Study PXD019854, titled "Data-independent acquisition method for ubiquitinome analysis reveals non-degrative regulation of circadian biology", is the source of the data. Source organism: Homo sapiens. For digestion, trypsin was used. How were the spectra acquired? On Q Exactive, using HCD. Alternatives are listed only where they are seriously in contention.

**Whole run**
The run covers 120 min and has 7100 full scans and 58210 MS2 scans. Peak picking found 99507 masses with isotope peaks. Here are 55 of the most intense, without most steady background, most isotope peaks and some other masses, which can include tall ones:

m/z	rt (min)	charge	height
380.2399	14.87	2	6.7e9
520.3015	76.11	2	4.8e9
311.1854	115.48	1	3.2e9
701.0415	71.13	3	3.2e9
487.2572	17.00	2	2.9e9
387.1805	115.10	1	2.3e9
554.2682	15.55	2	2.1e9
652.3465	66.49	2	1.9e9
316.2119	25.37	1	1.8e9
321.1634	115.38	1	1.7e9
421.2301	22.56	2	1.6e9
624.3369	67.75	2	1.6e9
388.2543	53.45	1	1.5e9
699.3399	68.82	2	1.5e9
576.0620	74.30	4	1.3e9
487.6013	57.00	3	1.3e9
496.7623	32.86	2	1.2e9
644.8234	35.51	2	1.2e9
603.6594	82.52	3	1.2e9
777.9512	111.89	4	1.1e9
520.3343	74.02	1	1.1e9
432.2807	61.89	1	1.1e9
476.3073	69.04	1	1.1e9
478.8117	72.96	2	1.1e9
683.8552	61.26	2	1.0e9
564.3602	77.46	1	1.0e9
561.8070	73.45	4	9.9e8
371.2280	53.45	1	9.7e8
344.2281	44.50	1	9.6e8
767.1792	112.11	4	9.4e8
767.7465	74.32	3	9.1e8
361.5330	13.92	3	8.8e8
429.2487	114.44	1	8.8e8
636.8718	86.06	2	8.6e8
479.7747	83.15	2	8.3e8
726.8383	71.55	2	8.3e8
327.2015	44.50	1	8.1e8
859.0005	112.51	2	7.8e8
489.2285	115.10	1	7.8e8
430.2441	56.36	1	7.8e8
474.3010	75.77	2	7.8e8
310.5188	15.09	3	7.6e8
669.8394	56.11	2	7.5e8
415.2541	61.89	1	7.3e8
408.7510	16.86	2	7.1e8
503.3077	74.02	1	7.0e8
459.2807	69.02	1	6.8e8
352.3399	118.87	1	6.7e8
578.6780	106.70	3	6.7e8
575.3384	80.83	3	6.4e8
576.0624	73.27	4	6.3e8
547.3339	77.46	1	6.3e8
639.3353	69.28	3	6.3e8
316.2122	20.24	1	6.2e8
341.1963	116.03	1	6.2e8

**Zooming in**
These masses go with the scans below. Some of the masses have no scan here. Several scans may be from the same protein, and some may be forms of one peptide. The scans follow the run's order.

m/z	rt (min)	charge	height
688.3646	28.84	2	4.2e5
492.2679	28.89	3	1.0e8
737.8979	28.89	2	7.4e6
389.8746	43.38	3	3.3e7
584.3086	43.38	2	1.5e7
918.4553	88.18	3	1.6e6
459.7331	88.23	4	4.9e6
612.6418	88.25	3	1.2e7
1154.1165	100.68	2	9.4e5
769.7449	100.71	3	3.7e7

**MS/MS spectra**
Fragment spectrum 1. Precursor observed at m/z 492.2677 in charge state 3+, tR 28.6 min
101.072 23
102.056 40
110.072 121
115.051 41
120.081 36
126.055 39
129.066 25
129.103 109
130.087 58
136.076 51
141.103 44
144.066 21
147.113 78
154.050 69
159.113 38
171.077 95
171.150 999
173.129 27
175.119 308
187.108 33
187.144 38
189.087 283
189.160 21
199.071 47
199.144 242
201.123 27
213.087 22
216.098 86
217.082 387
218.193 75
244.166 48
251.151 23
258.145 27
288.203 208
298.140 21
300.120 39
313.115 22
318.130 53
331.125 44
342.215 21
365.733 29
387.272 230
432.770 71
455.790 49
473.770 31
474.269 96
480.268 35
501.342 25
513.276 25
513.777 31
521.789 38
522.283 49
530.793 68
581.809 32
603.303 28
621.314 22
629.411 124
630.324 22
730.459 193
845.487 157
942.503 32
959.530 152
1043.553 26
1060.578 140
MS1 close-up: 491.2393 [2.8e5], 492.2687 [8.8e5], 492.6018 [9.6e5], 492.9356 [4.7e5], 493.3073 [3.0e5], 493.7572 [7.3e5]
Sequence: VVSETNDTK(+114.04)VLR [99%]
Protein: Keratin, type I cytoskeletal 18 (KRT18, P05783) (or a close relative)
Peaks accounted for: 171.150 is a2 | 217.082 is int(SE) | 175.119 is y1 | 189.087 is int(SE-CO) | 199.144 is b2 | 387.272 is y3 | 288.203 is y2 | 730.459 is y5 | 845.487 is y6 | 959.530 is y7 | 1060.578 is y8 | 629.411 is y4 | 216.098 is int(TN) | 530.793 is y8 2+ | 318.130 is int(SET) | 522.283 is y8-NH3 2+ | 199.071 is int(SE-H2O) | 331.125 is int(TND) | 102.056 is imm E | 300.120 is int(SET-H2O) | 159.113 is int(VS-CO) | 521.789 is y8-H2O 2+ | 480.268 is y7 2+ | 187.108 is int(VS) | 942.503 is y7-NH3 | 365.733 is y5 2+ | 1043.553 is y8-NH3 | 313.115 is int(TND-H2O) | 342.215 is int(K(+114.04)V)

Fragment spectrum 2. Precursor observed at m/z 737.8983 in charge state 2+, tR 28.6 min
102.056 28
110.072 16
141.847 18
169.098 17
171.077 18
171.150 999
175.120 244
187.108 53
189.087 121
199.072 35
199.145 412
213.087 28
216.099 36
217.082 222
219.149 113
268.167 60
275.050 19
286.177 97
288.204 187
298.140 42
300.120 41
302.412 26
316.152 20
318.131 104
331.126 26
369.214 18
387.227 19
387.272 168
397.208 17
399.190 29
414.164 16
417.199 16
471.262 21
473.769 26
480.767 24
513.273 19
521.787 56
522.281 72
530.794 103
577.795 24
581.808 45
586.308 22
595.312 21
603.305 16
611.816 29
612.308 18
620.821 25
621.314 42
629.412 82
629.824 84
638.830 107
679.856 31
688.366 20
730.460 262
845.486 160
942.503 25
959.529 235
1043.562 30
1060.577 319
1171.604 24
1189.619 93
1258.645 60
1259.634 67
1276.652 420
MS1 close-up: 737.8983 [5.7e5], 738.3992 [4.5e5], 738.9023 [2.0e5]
Same neutral mass as scan 1, in a different charge state and at about the same time. Shared peaks include scan 1's y2, y3, y4, y5, y6, y7, y8 and y8 2+.
Sequence: VVSETNDTK(+114.04)VLR [99%]
Protein: Keratin, type I cytoskeletal 18 (KRT18, P05783) (or a close relative)
Peaks accounted for: 171.150 is a2 | 1276.652 is y10 | 199.145 is b2 | 1060.577 is y8 | 730.460 is y5 | 175.120 is y1 | 959.529 is y7 | 217.082 is int(SE) | 288.204 is y2 | 387.272 is y3 | 845.486 is y6 | 189.087 is int(SE-CO) | 638.830 is y10 2+ | 318.131 is int(SET) | 530.794 is y8 2+ | 286.177 is b3 | 1189.619 is y9 | 629.824 is y10-H2O 2+ | 629.412 is y4 | 522.281 is y8-NH3 2+ | 1259.634 is y10-NH3 | 268.167 is b3-H2O | 1258.645 is y10-H2O | 521.787 is y8-H2O 2+ | 187.108 is int(VS) | 298.140 is int(VSE-H2O) | 300.120 is int(SET-H2O) | 216.099 is int(TN) | 199.072 is int(SE-H2O) | 679.856 is y11-NH3 2+ | 102.056 is imm E | 331.126 is int(TND) | 942.503 is y7-NH3 | 1171.604 is y9-H2O | 586.308 is y9-H2O 2+ | 471.262 is y7-H2O 2+ | 595.312 is y9 2+ | 316.152 is int(VSE) | 688.366 is y11 2+ | 397.208 is b4-H2O | 169.098 is int(VS-H2O) | 417.199 is int(VSET)

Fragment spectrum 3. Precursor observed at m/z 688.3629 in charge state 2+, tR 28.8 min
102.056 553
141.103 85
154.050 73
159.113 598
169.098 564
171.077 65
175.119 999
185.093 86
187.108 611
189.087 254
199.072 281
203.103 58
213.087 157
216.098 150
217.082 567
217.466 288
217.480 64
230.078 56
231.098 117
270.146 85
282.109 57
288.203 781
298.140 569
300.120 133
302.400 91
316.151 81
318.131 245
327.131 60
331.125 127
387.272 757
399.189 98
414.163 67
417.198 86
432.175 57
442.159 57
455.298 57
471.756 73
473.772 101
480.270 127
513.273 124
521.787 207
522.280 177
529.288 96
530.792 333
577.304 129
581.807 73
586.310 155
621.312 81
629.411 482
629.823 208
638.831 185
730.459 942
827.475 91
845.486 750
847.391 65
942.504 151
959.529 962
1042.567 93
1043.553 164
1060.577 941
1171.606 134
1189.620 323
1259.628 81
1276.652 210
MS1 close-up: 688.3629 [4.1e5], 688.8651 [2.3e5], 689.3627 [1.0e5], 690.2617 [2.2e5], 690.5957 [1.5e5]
Compared with scan 1, this peptide measures about 99.07 Da lighter. The peaks in common include that scan's y3, y4, y5, y6, y7, y7 2+, y8 and y8 2+.
Sequence: VSETNDTK(+114.04)VLR [99%]
Protein: Keratin, type I cytoskeletal 18 (KRT18, P05783) (or a close relative)
Peaks accounted for: 175.119 is y1 | 959.529 is y7 | 730.459 is y5 | 1060.577 is y8 | 288.203 is y2 | 387.272 is y3 | 845.486 is y6 | 187.108 is b2 | 159.113 is a2 | 298.140 is b3-H2O | 217.082 is int(SE) | 169.098 is b2-H2O | 102.056 is imm E | 629.411 is y4 | 530.792 is y8 2+ | 1189.620 is y9 | 199.072 is int(SE-H2O) | 189.087 is int(SE-CO) | 318.131 is int(SET) | 1276.652 is y10 | 629.823 is y10-H2O 2+ | 521.787 is y8-H2O 2+ | 638.831 is y10 2+ | 522.280 is y8-NH3 2+ | 1043.553 is y8-NH3 | 213.087 is int(ET-H2O) | 586.310 is y9-H2O 2+ | 942.504 is y7-NH3 | 216.098 is int(TN) | 1171.606 is y9-H2O | 300.120 is int(SET-H2O) | 480.270 is y7 2+ | 331.125 is int(TND) | 231.098 is int(ET) | 399.189 is b4-H2O | 1042.567 is y8-H2O | 827.475 is y6-H2O | 417.198 is b4 | 1259.628 is y10-NH3 | 316.151 is b3 | 471.756 is y7-NH3 2+ | 203.103 is int(ET-CO) | 432.175 is int(SETN) | 455.298 is int(K(+114.04)VL) | 230.078 is int(ND)

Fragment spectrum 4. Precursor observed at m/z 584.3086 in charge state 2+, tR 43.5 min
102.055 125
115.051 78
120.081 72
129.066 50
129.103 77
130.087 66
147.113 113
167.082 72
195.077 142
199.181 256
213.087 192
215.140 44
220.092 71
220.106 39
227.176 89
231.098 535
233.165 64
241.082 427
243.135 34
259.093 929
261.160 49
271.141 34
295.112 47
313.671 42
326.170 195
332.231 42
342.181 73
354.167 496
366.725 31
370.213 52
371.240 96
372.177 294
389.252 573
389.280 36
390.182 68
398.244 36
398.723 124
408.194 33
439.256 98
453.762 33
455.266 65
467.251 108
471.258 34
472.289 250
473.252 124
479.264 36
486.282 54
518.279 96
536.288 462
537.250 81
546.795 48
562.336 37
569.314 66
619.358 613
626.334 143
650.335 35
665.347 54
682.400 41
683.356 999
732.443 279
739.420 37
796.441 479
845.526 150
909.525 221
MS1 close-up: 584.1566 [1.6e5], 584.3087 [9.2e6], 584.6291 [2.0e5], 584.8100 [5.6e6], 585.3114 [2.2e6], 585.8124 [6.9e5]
Sequence: EELLFM(+15.99)K(+114.04)K [98%]
Protein: Keratin, type I cytoskeletal 18 (KRT18, P05783) (or a close relative)
Peaks accounted for: 683.356 is y4 | 259.093 is b2 | 619.358 is y4-CH4SO | 389.252 is y2 | 231.098 is a2 | 354.167 is b3-H2O | 796.441 is y5 | 536.288 is y3 | 241.082 is b2-H2O | 372.177 is b3 | 732.443 is y5-CH4SO | 199.181 is int(LL-CO) | 472.289 is y3-CH4SO | 909.525 is y6 | 845.526 is y6-CH4SO | 102.055 is a1 | 398.723 is y5 2+ | 147.113 is y1 | 467.251 is b4-H2O | 518.279 is y3-H2O | 371.240 is y2-H2O | 227.176 is int(LL) | 537.250 is int(FM(+15.99)K(+114.04)) | 129.103 is y1-H2O | 342.181 is y4 2+ | 120.081 is imm F | 390.182 is int(M(+15.99)K(+114.04)) | 130.087 is y1-NH3 | 455.266 is y6 2+ | 233.165 is int(LF-CO) | 665.347 is y4-H2O | 261.160 is int(LF) | 295.112 is int(FM(+15.99)) | 215.140 is int(EL-CO) | 650.335 is int(LFM(+15.99)K(+114.04)) | 243.135 is int(EL) | 408.194 is int(LFM(+15.99)) | 366.725 is y5-CH4SO 2+

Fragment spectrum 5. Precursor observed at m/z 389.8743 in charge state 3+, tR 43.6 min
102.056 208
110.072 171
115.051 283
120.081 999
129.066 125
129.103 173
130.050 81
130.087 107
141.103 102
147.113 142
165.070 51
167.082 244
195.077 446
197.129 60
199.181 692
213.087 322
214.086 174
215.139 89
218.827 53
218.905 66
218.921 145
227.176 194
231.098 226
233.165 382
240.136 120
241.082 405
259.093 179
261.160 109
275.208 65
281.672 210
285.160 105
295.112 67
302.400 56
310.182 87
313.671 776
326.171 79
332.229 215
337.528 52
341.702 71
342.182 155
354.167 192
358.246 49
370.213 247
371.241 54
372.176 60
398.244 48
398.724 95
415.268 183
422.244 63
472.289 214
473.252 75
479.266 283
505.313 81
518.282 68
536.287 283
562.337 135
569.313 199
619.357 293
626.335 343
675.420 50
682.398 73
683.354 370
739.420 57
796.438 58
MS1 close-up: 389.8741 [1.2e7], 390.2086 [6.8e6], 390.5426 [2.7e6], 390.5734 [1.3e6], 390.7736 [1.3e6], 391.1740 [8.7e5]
The same neutral mass as scan 4, in a different charge state and at about the same time. Recurring here: scan 4's b2, b3, y1, y3, y4, y4 2+, y5 and y5 2+.
Sequence: EELLFM(+15.99)K(+114.04)K [99%]
Protein: Keratin, type I cytoskeletal 18 (KRT18, P05783) (or a close relative)
Peaks accounted for: 120.081 is imm F | 241.082 is b2-H2O | 683.354 is y4 | 619.357 is y4-CH4SO | 536.287 is y3 | 231.098 is a2 | 472.289 is y3-CH4SO | 102.056 is a1 | 354.167 is b3-H2O | 259.093 is b2 | 129.103 is y1-H2O | 342.182 is y4 2+ | 147.113 is y1 | 130.087 is y1-NH3 | 398.724 is y5 2+ | 310.182 is y4-CH4SO 2+ | 372.176 is b3 | 796.438 is y5 | 371.241 is y2-H2O

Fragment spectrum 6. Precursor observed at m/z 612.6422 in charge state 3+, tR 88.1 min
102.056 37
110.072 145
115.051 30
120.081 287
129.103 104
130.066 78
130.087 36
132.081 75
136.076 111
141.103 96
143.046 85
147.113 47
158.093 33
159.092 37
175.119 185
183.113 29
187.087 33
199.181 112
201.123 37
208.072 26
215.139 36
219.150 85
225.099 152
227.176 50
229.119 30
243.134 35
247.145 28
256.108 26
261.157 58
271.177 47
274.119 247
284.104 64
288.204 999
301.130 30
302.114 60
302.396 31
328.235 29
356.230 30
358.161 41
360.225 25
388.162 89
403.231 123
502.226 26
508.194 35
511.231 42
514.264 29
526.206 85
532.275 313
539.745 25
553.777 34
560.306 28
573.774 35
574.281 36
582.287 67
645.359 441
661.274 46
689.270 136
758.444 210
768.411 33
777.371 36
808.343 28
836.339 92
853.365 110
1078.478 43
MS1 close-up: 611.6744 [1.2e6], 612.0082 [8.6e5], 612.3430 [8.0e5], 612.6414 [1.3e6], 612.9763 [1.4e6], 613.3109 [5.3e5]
Sequence: DWSHYFK(+114.04)IIEDLR [99%]
Protein: Keratin, type I cytoskeletal 18 (KRT18, P05783) (or a close relative)
Peaks accounted for: 288.204 is y2 | 645.359 is y5 | 532.275 is y4 | 120.081 is imm F | 274.119 is a2 | 758.444 is y6 | 175.119 is y1 | 225.099 is int(SH) | 110.072 is imm H | 689.270 is b5 | 403.231 is y3 | 199.181 is int(II-CO) | 136.076 is imm Y | 836.339 is b6 | 388.162 is int(SHY) | 526.206 is b4 | 284.104 is b2-H2O | 302.114 is b2 | 227.176 is int(II) | 271.177 is y2-NH3 | 661.274 is a5 | 1078.478 is b7 | 358.161 is int(IED) | 102.056 is imm E | 159.092 is imm W | 201.123 is int(DL-CO) | 215.139 is int(IE-CO) | 243.134 is int(IE) | 508.194 is b4-H2O | 158.093 is y1-NH3 | 229.119 is int(DL) | 356.230 is int(K(+114.04)I) | 301.130 is int(HY) | 328.235 is int(K(+114.04)I-CO) | 514.264 is y4-H2O | 808.343 is a6 | 539.745 is b7 2+

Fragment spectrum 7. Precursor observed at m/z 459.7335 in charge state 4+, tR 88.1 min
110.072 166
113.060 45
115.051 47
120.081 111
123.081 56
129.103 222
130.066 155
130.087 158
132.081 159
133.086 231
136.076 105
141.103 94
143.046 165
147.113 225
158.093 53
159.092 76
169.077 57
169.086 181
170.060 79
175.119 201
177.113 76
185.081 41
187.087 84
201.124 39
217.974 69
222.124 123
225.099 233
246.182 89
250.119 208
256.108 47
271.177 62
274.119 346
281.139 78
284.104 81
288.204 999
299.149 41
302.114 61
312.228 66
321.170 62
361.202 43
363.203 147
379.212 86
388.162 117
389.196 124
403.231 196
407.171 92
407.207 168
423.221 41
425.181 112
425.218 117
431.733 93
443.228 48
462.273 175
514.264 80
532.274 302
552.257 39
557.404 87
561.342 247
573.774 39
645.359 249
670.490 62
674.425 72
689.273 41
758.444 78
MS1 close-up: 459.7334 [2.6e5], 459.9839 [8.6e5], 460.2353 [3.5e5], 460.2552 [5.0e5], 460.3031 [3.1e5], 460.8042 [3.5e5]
The same neutral mass as scan 6, in a different charge state and at about the same time. The peaks in common include scan 6's b2, b5, y1, y2, y3, y4, y5 and y6.
Sequence: DWSHYFK(+114.04)IIEDLR [99%]
Protein: Keratin, type I cytoskeletal 18 (KRT18, P05783) (or a close relative)
Peaks accounted for: 288.204 is y2 | 274.119 is a2 | 532.274 is y4 | 645.359 is y5 | 175.119 is y1 | 403.231 is y3 | 110.072 is imm H | 388.162 is int(SHY) | 120.081 is imm F | 136.076 is imm Y | 284.104 is b2-H2O | 514.264 is y4-H2O | 758.444 is y6 | 159.092 is imm W | 271.177 is y2-NH3 | 302.114 is b2 | 158.093 is y1-NH3 | 689.273 is b5

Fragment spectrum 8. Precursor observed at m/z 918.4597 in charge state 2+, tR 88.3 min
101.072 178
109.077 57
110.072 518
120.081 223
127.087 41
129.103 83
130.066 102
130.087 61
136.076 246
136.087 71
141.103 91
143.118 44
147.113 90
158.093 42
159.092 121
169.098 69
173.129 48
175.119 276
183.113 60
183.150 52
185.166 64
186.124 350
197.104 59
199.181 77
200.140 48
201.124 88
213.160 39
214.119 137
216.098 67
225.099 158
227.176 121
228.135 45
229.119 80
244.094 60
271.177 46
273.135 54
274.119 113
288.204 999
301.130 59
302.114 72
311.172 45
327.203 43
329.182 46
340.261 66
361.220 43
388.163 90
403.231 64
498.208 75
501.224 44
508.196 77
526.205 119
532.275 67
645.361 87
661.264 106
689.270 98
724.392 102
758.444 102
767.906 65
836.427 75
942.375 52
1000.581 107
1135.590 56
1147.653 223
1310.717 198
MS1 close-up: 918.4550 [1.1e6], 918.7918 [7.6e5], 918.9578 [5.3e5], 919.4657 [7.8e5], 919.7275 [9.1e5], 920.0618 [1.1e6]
Same neutral mass as scan 7, in a different charge state and at about the same time. The peaks in common include that scan's b2, b5, y1, y2, y3, y4, y5 and y6.
Sequence: DWSHYFK(+114.04)IIEDLR [99%]
Protein: Keratin, type I cytoskeletal 18 (KRT18, P05783) (or a close relative)
Peaks accounted for: 288.204 is y2 | 110.072 is imm H | 175.119 is y1 | 136.076 is imm Y | 120.081 is imm F | 1147.653 is y8 | 1310.717 is y9 | 225.099 is int(SH) | 159.092 is imm W | 227.176 is int(II) | 526.205 is b4 | 274.119 is a2 | 1000.581 is y7 | 758.444 is y6 | 724.392 is y10 2+ | 689.270 is b5 | 388.163 is int(SHY) | 201.124 is int(DL-CO) | 645.361 is y5 | 229.119 is int(DL) | 508.196 is b4-H2O | 199.181 is int(II-CO) | 498.208 is a4 | 302.114 is b2 | 532.275 is y4 | 767.906 is y11 2+ | 403.231 is y3 | 197.104 is int(SH-CO) | 301.130 is int(HY) | 273.135 is int(HY-CO) | 271.177 is y2-NH3 | 158.093 is y1-NH3

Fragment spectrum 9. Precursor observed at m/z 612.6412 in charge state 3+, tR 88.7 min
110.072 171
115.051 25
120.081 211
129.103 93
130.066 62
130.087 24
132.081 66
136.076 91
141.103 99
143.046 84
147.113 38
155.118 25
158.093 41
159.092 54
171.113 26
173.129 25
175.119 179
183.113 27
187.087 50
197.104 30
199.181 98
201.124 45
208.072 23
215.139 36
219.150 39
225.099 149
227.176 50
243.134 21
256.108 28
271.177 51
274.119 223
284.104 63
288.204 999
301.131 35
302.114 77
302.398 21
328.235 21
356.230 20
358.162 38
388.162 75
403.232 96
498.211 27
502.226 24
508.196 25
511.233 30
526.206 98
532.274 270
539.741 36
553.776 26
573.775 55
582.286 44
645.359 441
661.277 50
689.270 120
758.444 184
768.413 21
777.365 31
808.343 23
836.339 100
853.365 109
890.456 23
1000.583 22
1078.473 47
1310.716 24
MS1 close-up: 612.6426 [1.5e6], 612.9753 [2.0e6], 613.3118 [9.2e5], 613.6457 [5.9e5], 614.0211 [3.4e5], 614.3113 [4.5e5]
The same precursor as scan 6. The peaks in common include that scan's b7, b7 2+, y1, y2, y3, y4, y5 and y6.
Sequence: DWSHYFK(+114.04)IIEDLR [99%]
Protein: Keratin, type I cytoskeletal 18 (KRT18, P05783) (or a close relative)
Peaks accounted for: 288.204 is y2 | 645.359 is y5 | 532.274 is y4 | 274.119 is a2 | 120.081 is imm F | 758.444 is y6 | 175.119 is y1 | 110.072 is imm H | 225.099 is int(SH) | 689.270 is b5 | 836.339 is b6 | 526.206 is b4 | 199.181 is int(II-CO) | 403.232 is y3 | 136.076 is imm Y | 302.114 is b2 | 388.162 is int(SHY) | 284.104 is b2-H2O | 159.092 is imm W | 271.177 is y2-NH3 | 227.176 is int(II) | 661.277 is a5 | 1078.473 is b7 | 158.093 is y1-NH3 | 358.162 is int(IED) | 215.139 is int(IE-CO) | 539.741 is b7 2+ | 301.131 is int(HY) | 197.104 is int(SH-CO) | 498.211 is a4 | 508.196 is b4-H2O | 1310.716 is y9 | 808.343 is a6 | 1000.583 is y7 | 328.235 is int(K(+114.04)I-CO) | 243.134 is int(IE) | 356.230 is int(K(+114.04)I)

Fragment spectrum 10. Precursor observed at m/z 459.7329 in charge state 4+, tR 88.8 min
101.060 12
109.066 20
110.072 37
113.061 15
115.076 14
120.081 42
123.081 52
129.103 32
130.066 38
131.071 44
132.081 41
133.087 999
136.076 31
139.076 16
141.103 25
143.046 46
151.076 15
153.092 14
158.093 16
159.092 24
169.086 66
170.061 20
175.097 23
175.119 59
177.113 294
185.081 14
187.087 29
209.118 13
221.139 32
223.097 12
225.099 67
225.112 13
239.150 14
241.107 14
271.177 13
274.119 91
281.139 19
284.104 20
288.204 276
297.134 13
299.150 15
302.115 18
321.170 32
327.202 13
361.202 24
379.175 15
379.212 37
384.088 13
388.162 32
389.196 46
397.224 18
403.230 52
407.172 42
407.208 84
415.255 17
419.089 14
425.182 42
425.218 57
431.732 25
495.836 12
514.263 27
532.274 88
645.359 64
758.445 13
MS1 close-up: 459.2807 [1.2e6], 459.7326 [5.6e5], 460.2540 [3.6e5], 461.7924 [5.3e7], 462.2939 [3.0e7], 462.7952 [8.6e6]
The same neutral mass as scan 9, at another charge and at about the same time. The peaks in common include scan 9's b2, y1, y2, y3, y4, y5 and y6.
Sequence: DWSHYFK(+114.04)IIEDLR [99%]
Protein: Keratin, type I cytoskeletal 18 (KRT18, P05783) (or a close relative)
Peaks accounted for: 288.204 is y2 | 274.119 is a2 | 532.274 is y4 | 645.359 is y5 | 175.119 is y1 | 403.230 is y3 | 120.081 is imm F | 110.072 is imm H | 388.162 is int(SHY) | 136.076 is imm Y | 514.263 is y4-H2O | 159.092 is imm W | 284.104 is b2-H2O | 302.115 is b2 | 158.093 is y1-NH3 | 271.177 is y2-NH3 | 758.445 is y6

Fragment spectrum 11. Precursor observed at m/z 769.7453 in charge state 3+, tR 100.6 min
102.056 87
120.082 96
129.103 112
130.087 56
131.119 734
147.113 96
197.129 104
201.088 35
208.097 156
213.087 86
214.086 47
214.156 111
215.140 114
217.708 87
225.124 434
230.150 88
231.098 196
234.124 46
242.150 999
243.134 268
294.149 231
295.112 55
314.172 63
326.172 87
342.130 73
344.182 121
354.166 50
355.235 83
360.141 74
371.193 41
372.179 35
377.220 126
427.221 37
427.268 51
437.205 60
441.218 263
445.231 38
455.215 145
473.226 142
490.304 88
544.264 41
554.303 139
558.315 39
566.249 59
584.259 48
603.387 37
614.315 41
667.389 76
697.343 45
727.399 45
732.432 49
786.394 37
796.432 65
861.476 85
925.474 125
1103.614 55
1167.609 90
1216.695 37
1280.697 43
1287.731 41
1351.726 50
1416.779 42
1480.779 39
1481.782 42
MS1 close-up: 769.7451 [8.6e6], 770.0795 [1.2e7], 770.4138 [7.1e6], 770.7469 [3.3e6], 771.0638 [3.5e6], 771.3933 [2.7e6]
Sequence: LQLETEIEALK(+114.04)EELLFM(+15.99)K [99%]
Protein: Keratin, type I cytoskeletal 18 (KRT18, P05783) (or a close relative)
Peaks accounted for: 242.150 is b2 | 225.124 is b2-NH3 | 243.134 is int(LE) | 441.218 is y3 | 294.149 is y2 | 231.098 is int(ET) | 473.226 is int(LETE) | 554.303 is y4 | 377.220 is y3-CH4SO | 925.474 is y7 | 344.182 is int(LET) | 215.140 is int(LE-CO) | 129.103 is y1-H2O | 214.156 is a2 | 120.082 is imm F | 147.113 is y1 | 1167.609 is y8 | 230.150 is y2-CH4SO | 490.304 is y4-CH4SO | 326.172 is int(LET-H2O) | 102.056 is imm E | 213.087 is int(ET-H2O) | 861.476 is y7-CH4SO | 355.235 is b3 | 667.389 is y5 | 360.141 is int(ETE) | 342.130 is int(ETE-H2O) | 796.432 is y6 | 314.172 is int(IEA) | 130.087 is y1-NH3 | 295.112 is int(FM(+15.99)) | 1103.614 is y8-CH4SO | 427.268 is int(ALK(+114.04)) | 354.166 is int(EIE-H2O) | 1351.726 is y10 | 732.432 is y6-CH4SO | 697.343 is b6-NH3 | 1280.697 is y9 | 1416.779 is y11-CH4SO | 1481.782 is y11 M+1 | 614.315 is int(LK(+114.04)EE) | 1287.731 is y10-CH4SO | 371.193 is int(QLE) | 1480.779 is y11 | 603.387 is y5-CH4SO | 1216.695 is y9-CH4SO | 201.088 is int(EA) | 372.179 is int(EIE)

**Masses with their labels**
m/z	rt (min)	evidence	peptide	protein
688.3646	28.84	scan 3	VSETNDTK(+114.04)VLR	KRT18 (or a close relative)
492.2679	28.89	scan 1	VVSETNDTK(+114.04)VLR	KRT18 (or a close relative)
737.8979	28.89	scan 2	VVSETNDTK(+114.04)VLR	KRT18 (or a close relative)
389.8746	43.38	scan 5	EELLFM(+15.99)K(+114.04)K	KRT18 (or a close relative)
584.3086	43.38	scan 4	EELLFM(+15.99)K(+114.04)K	KRT18 (or a close relative)
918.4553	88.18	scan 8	DWSHYFK(+114.04)IIEDLR	KRT18 (or a close relative)
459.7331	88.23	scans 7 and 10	DWSHYFK(+114.04)IIEDLR	KRT18 (or a close relative)
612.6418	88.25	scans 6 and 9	DWSHYFK(+114.04)IIEDLR	KRT18 (or a close relative)
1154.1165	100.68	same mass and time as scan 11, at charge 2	LQLETEIEALK(+114.04)EELLFM(+15.99)K	KRT18 (or a close relative)
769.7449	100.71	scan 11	LQLETEIEALK(+114.04)EELLFM(+15.99)K	KRT18 (or a close relative)

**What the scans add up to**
- Scans 1, 2, 3, 4, 5, 6, 7, 8, 9, 10 and 11: 5 peptides of Keratin, type I cytoskeletal 18 (KRT18, P05783). These scans cover residues 125-137, 197-215 and 418-429 of its 430 residues.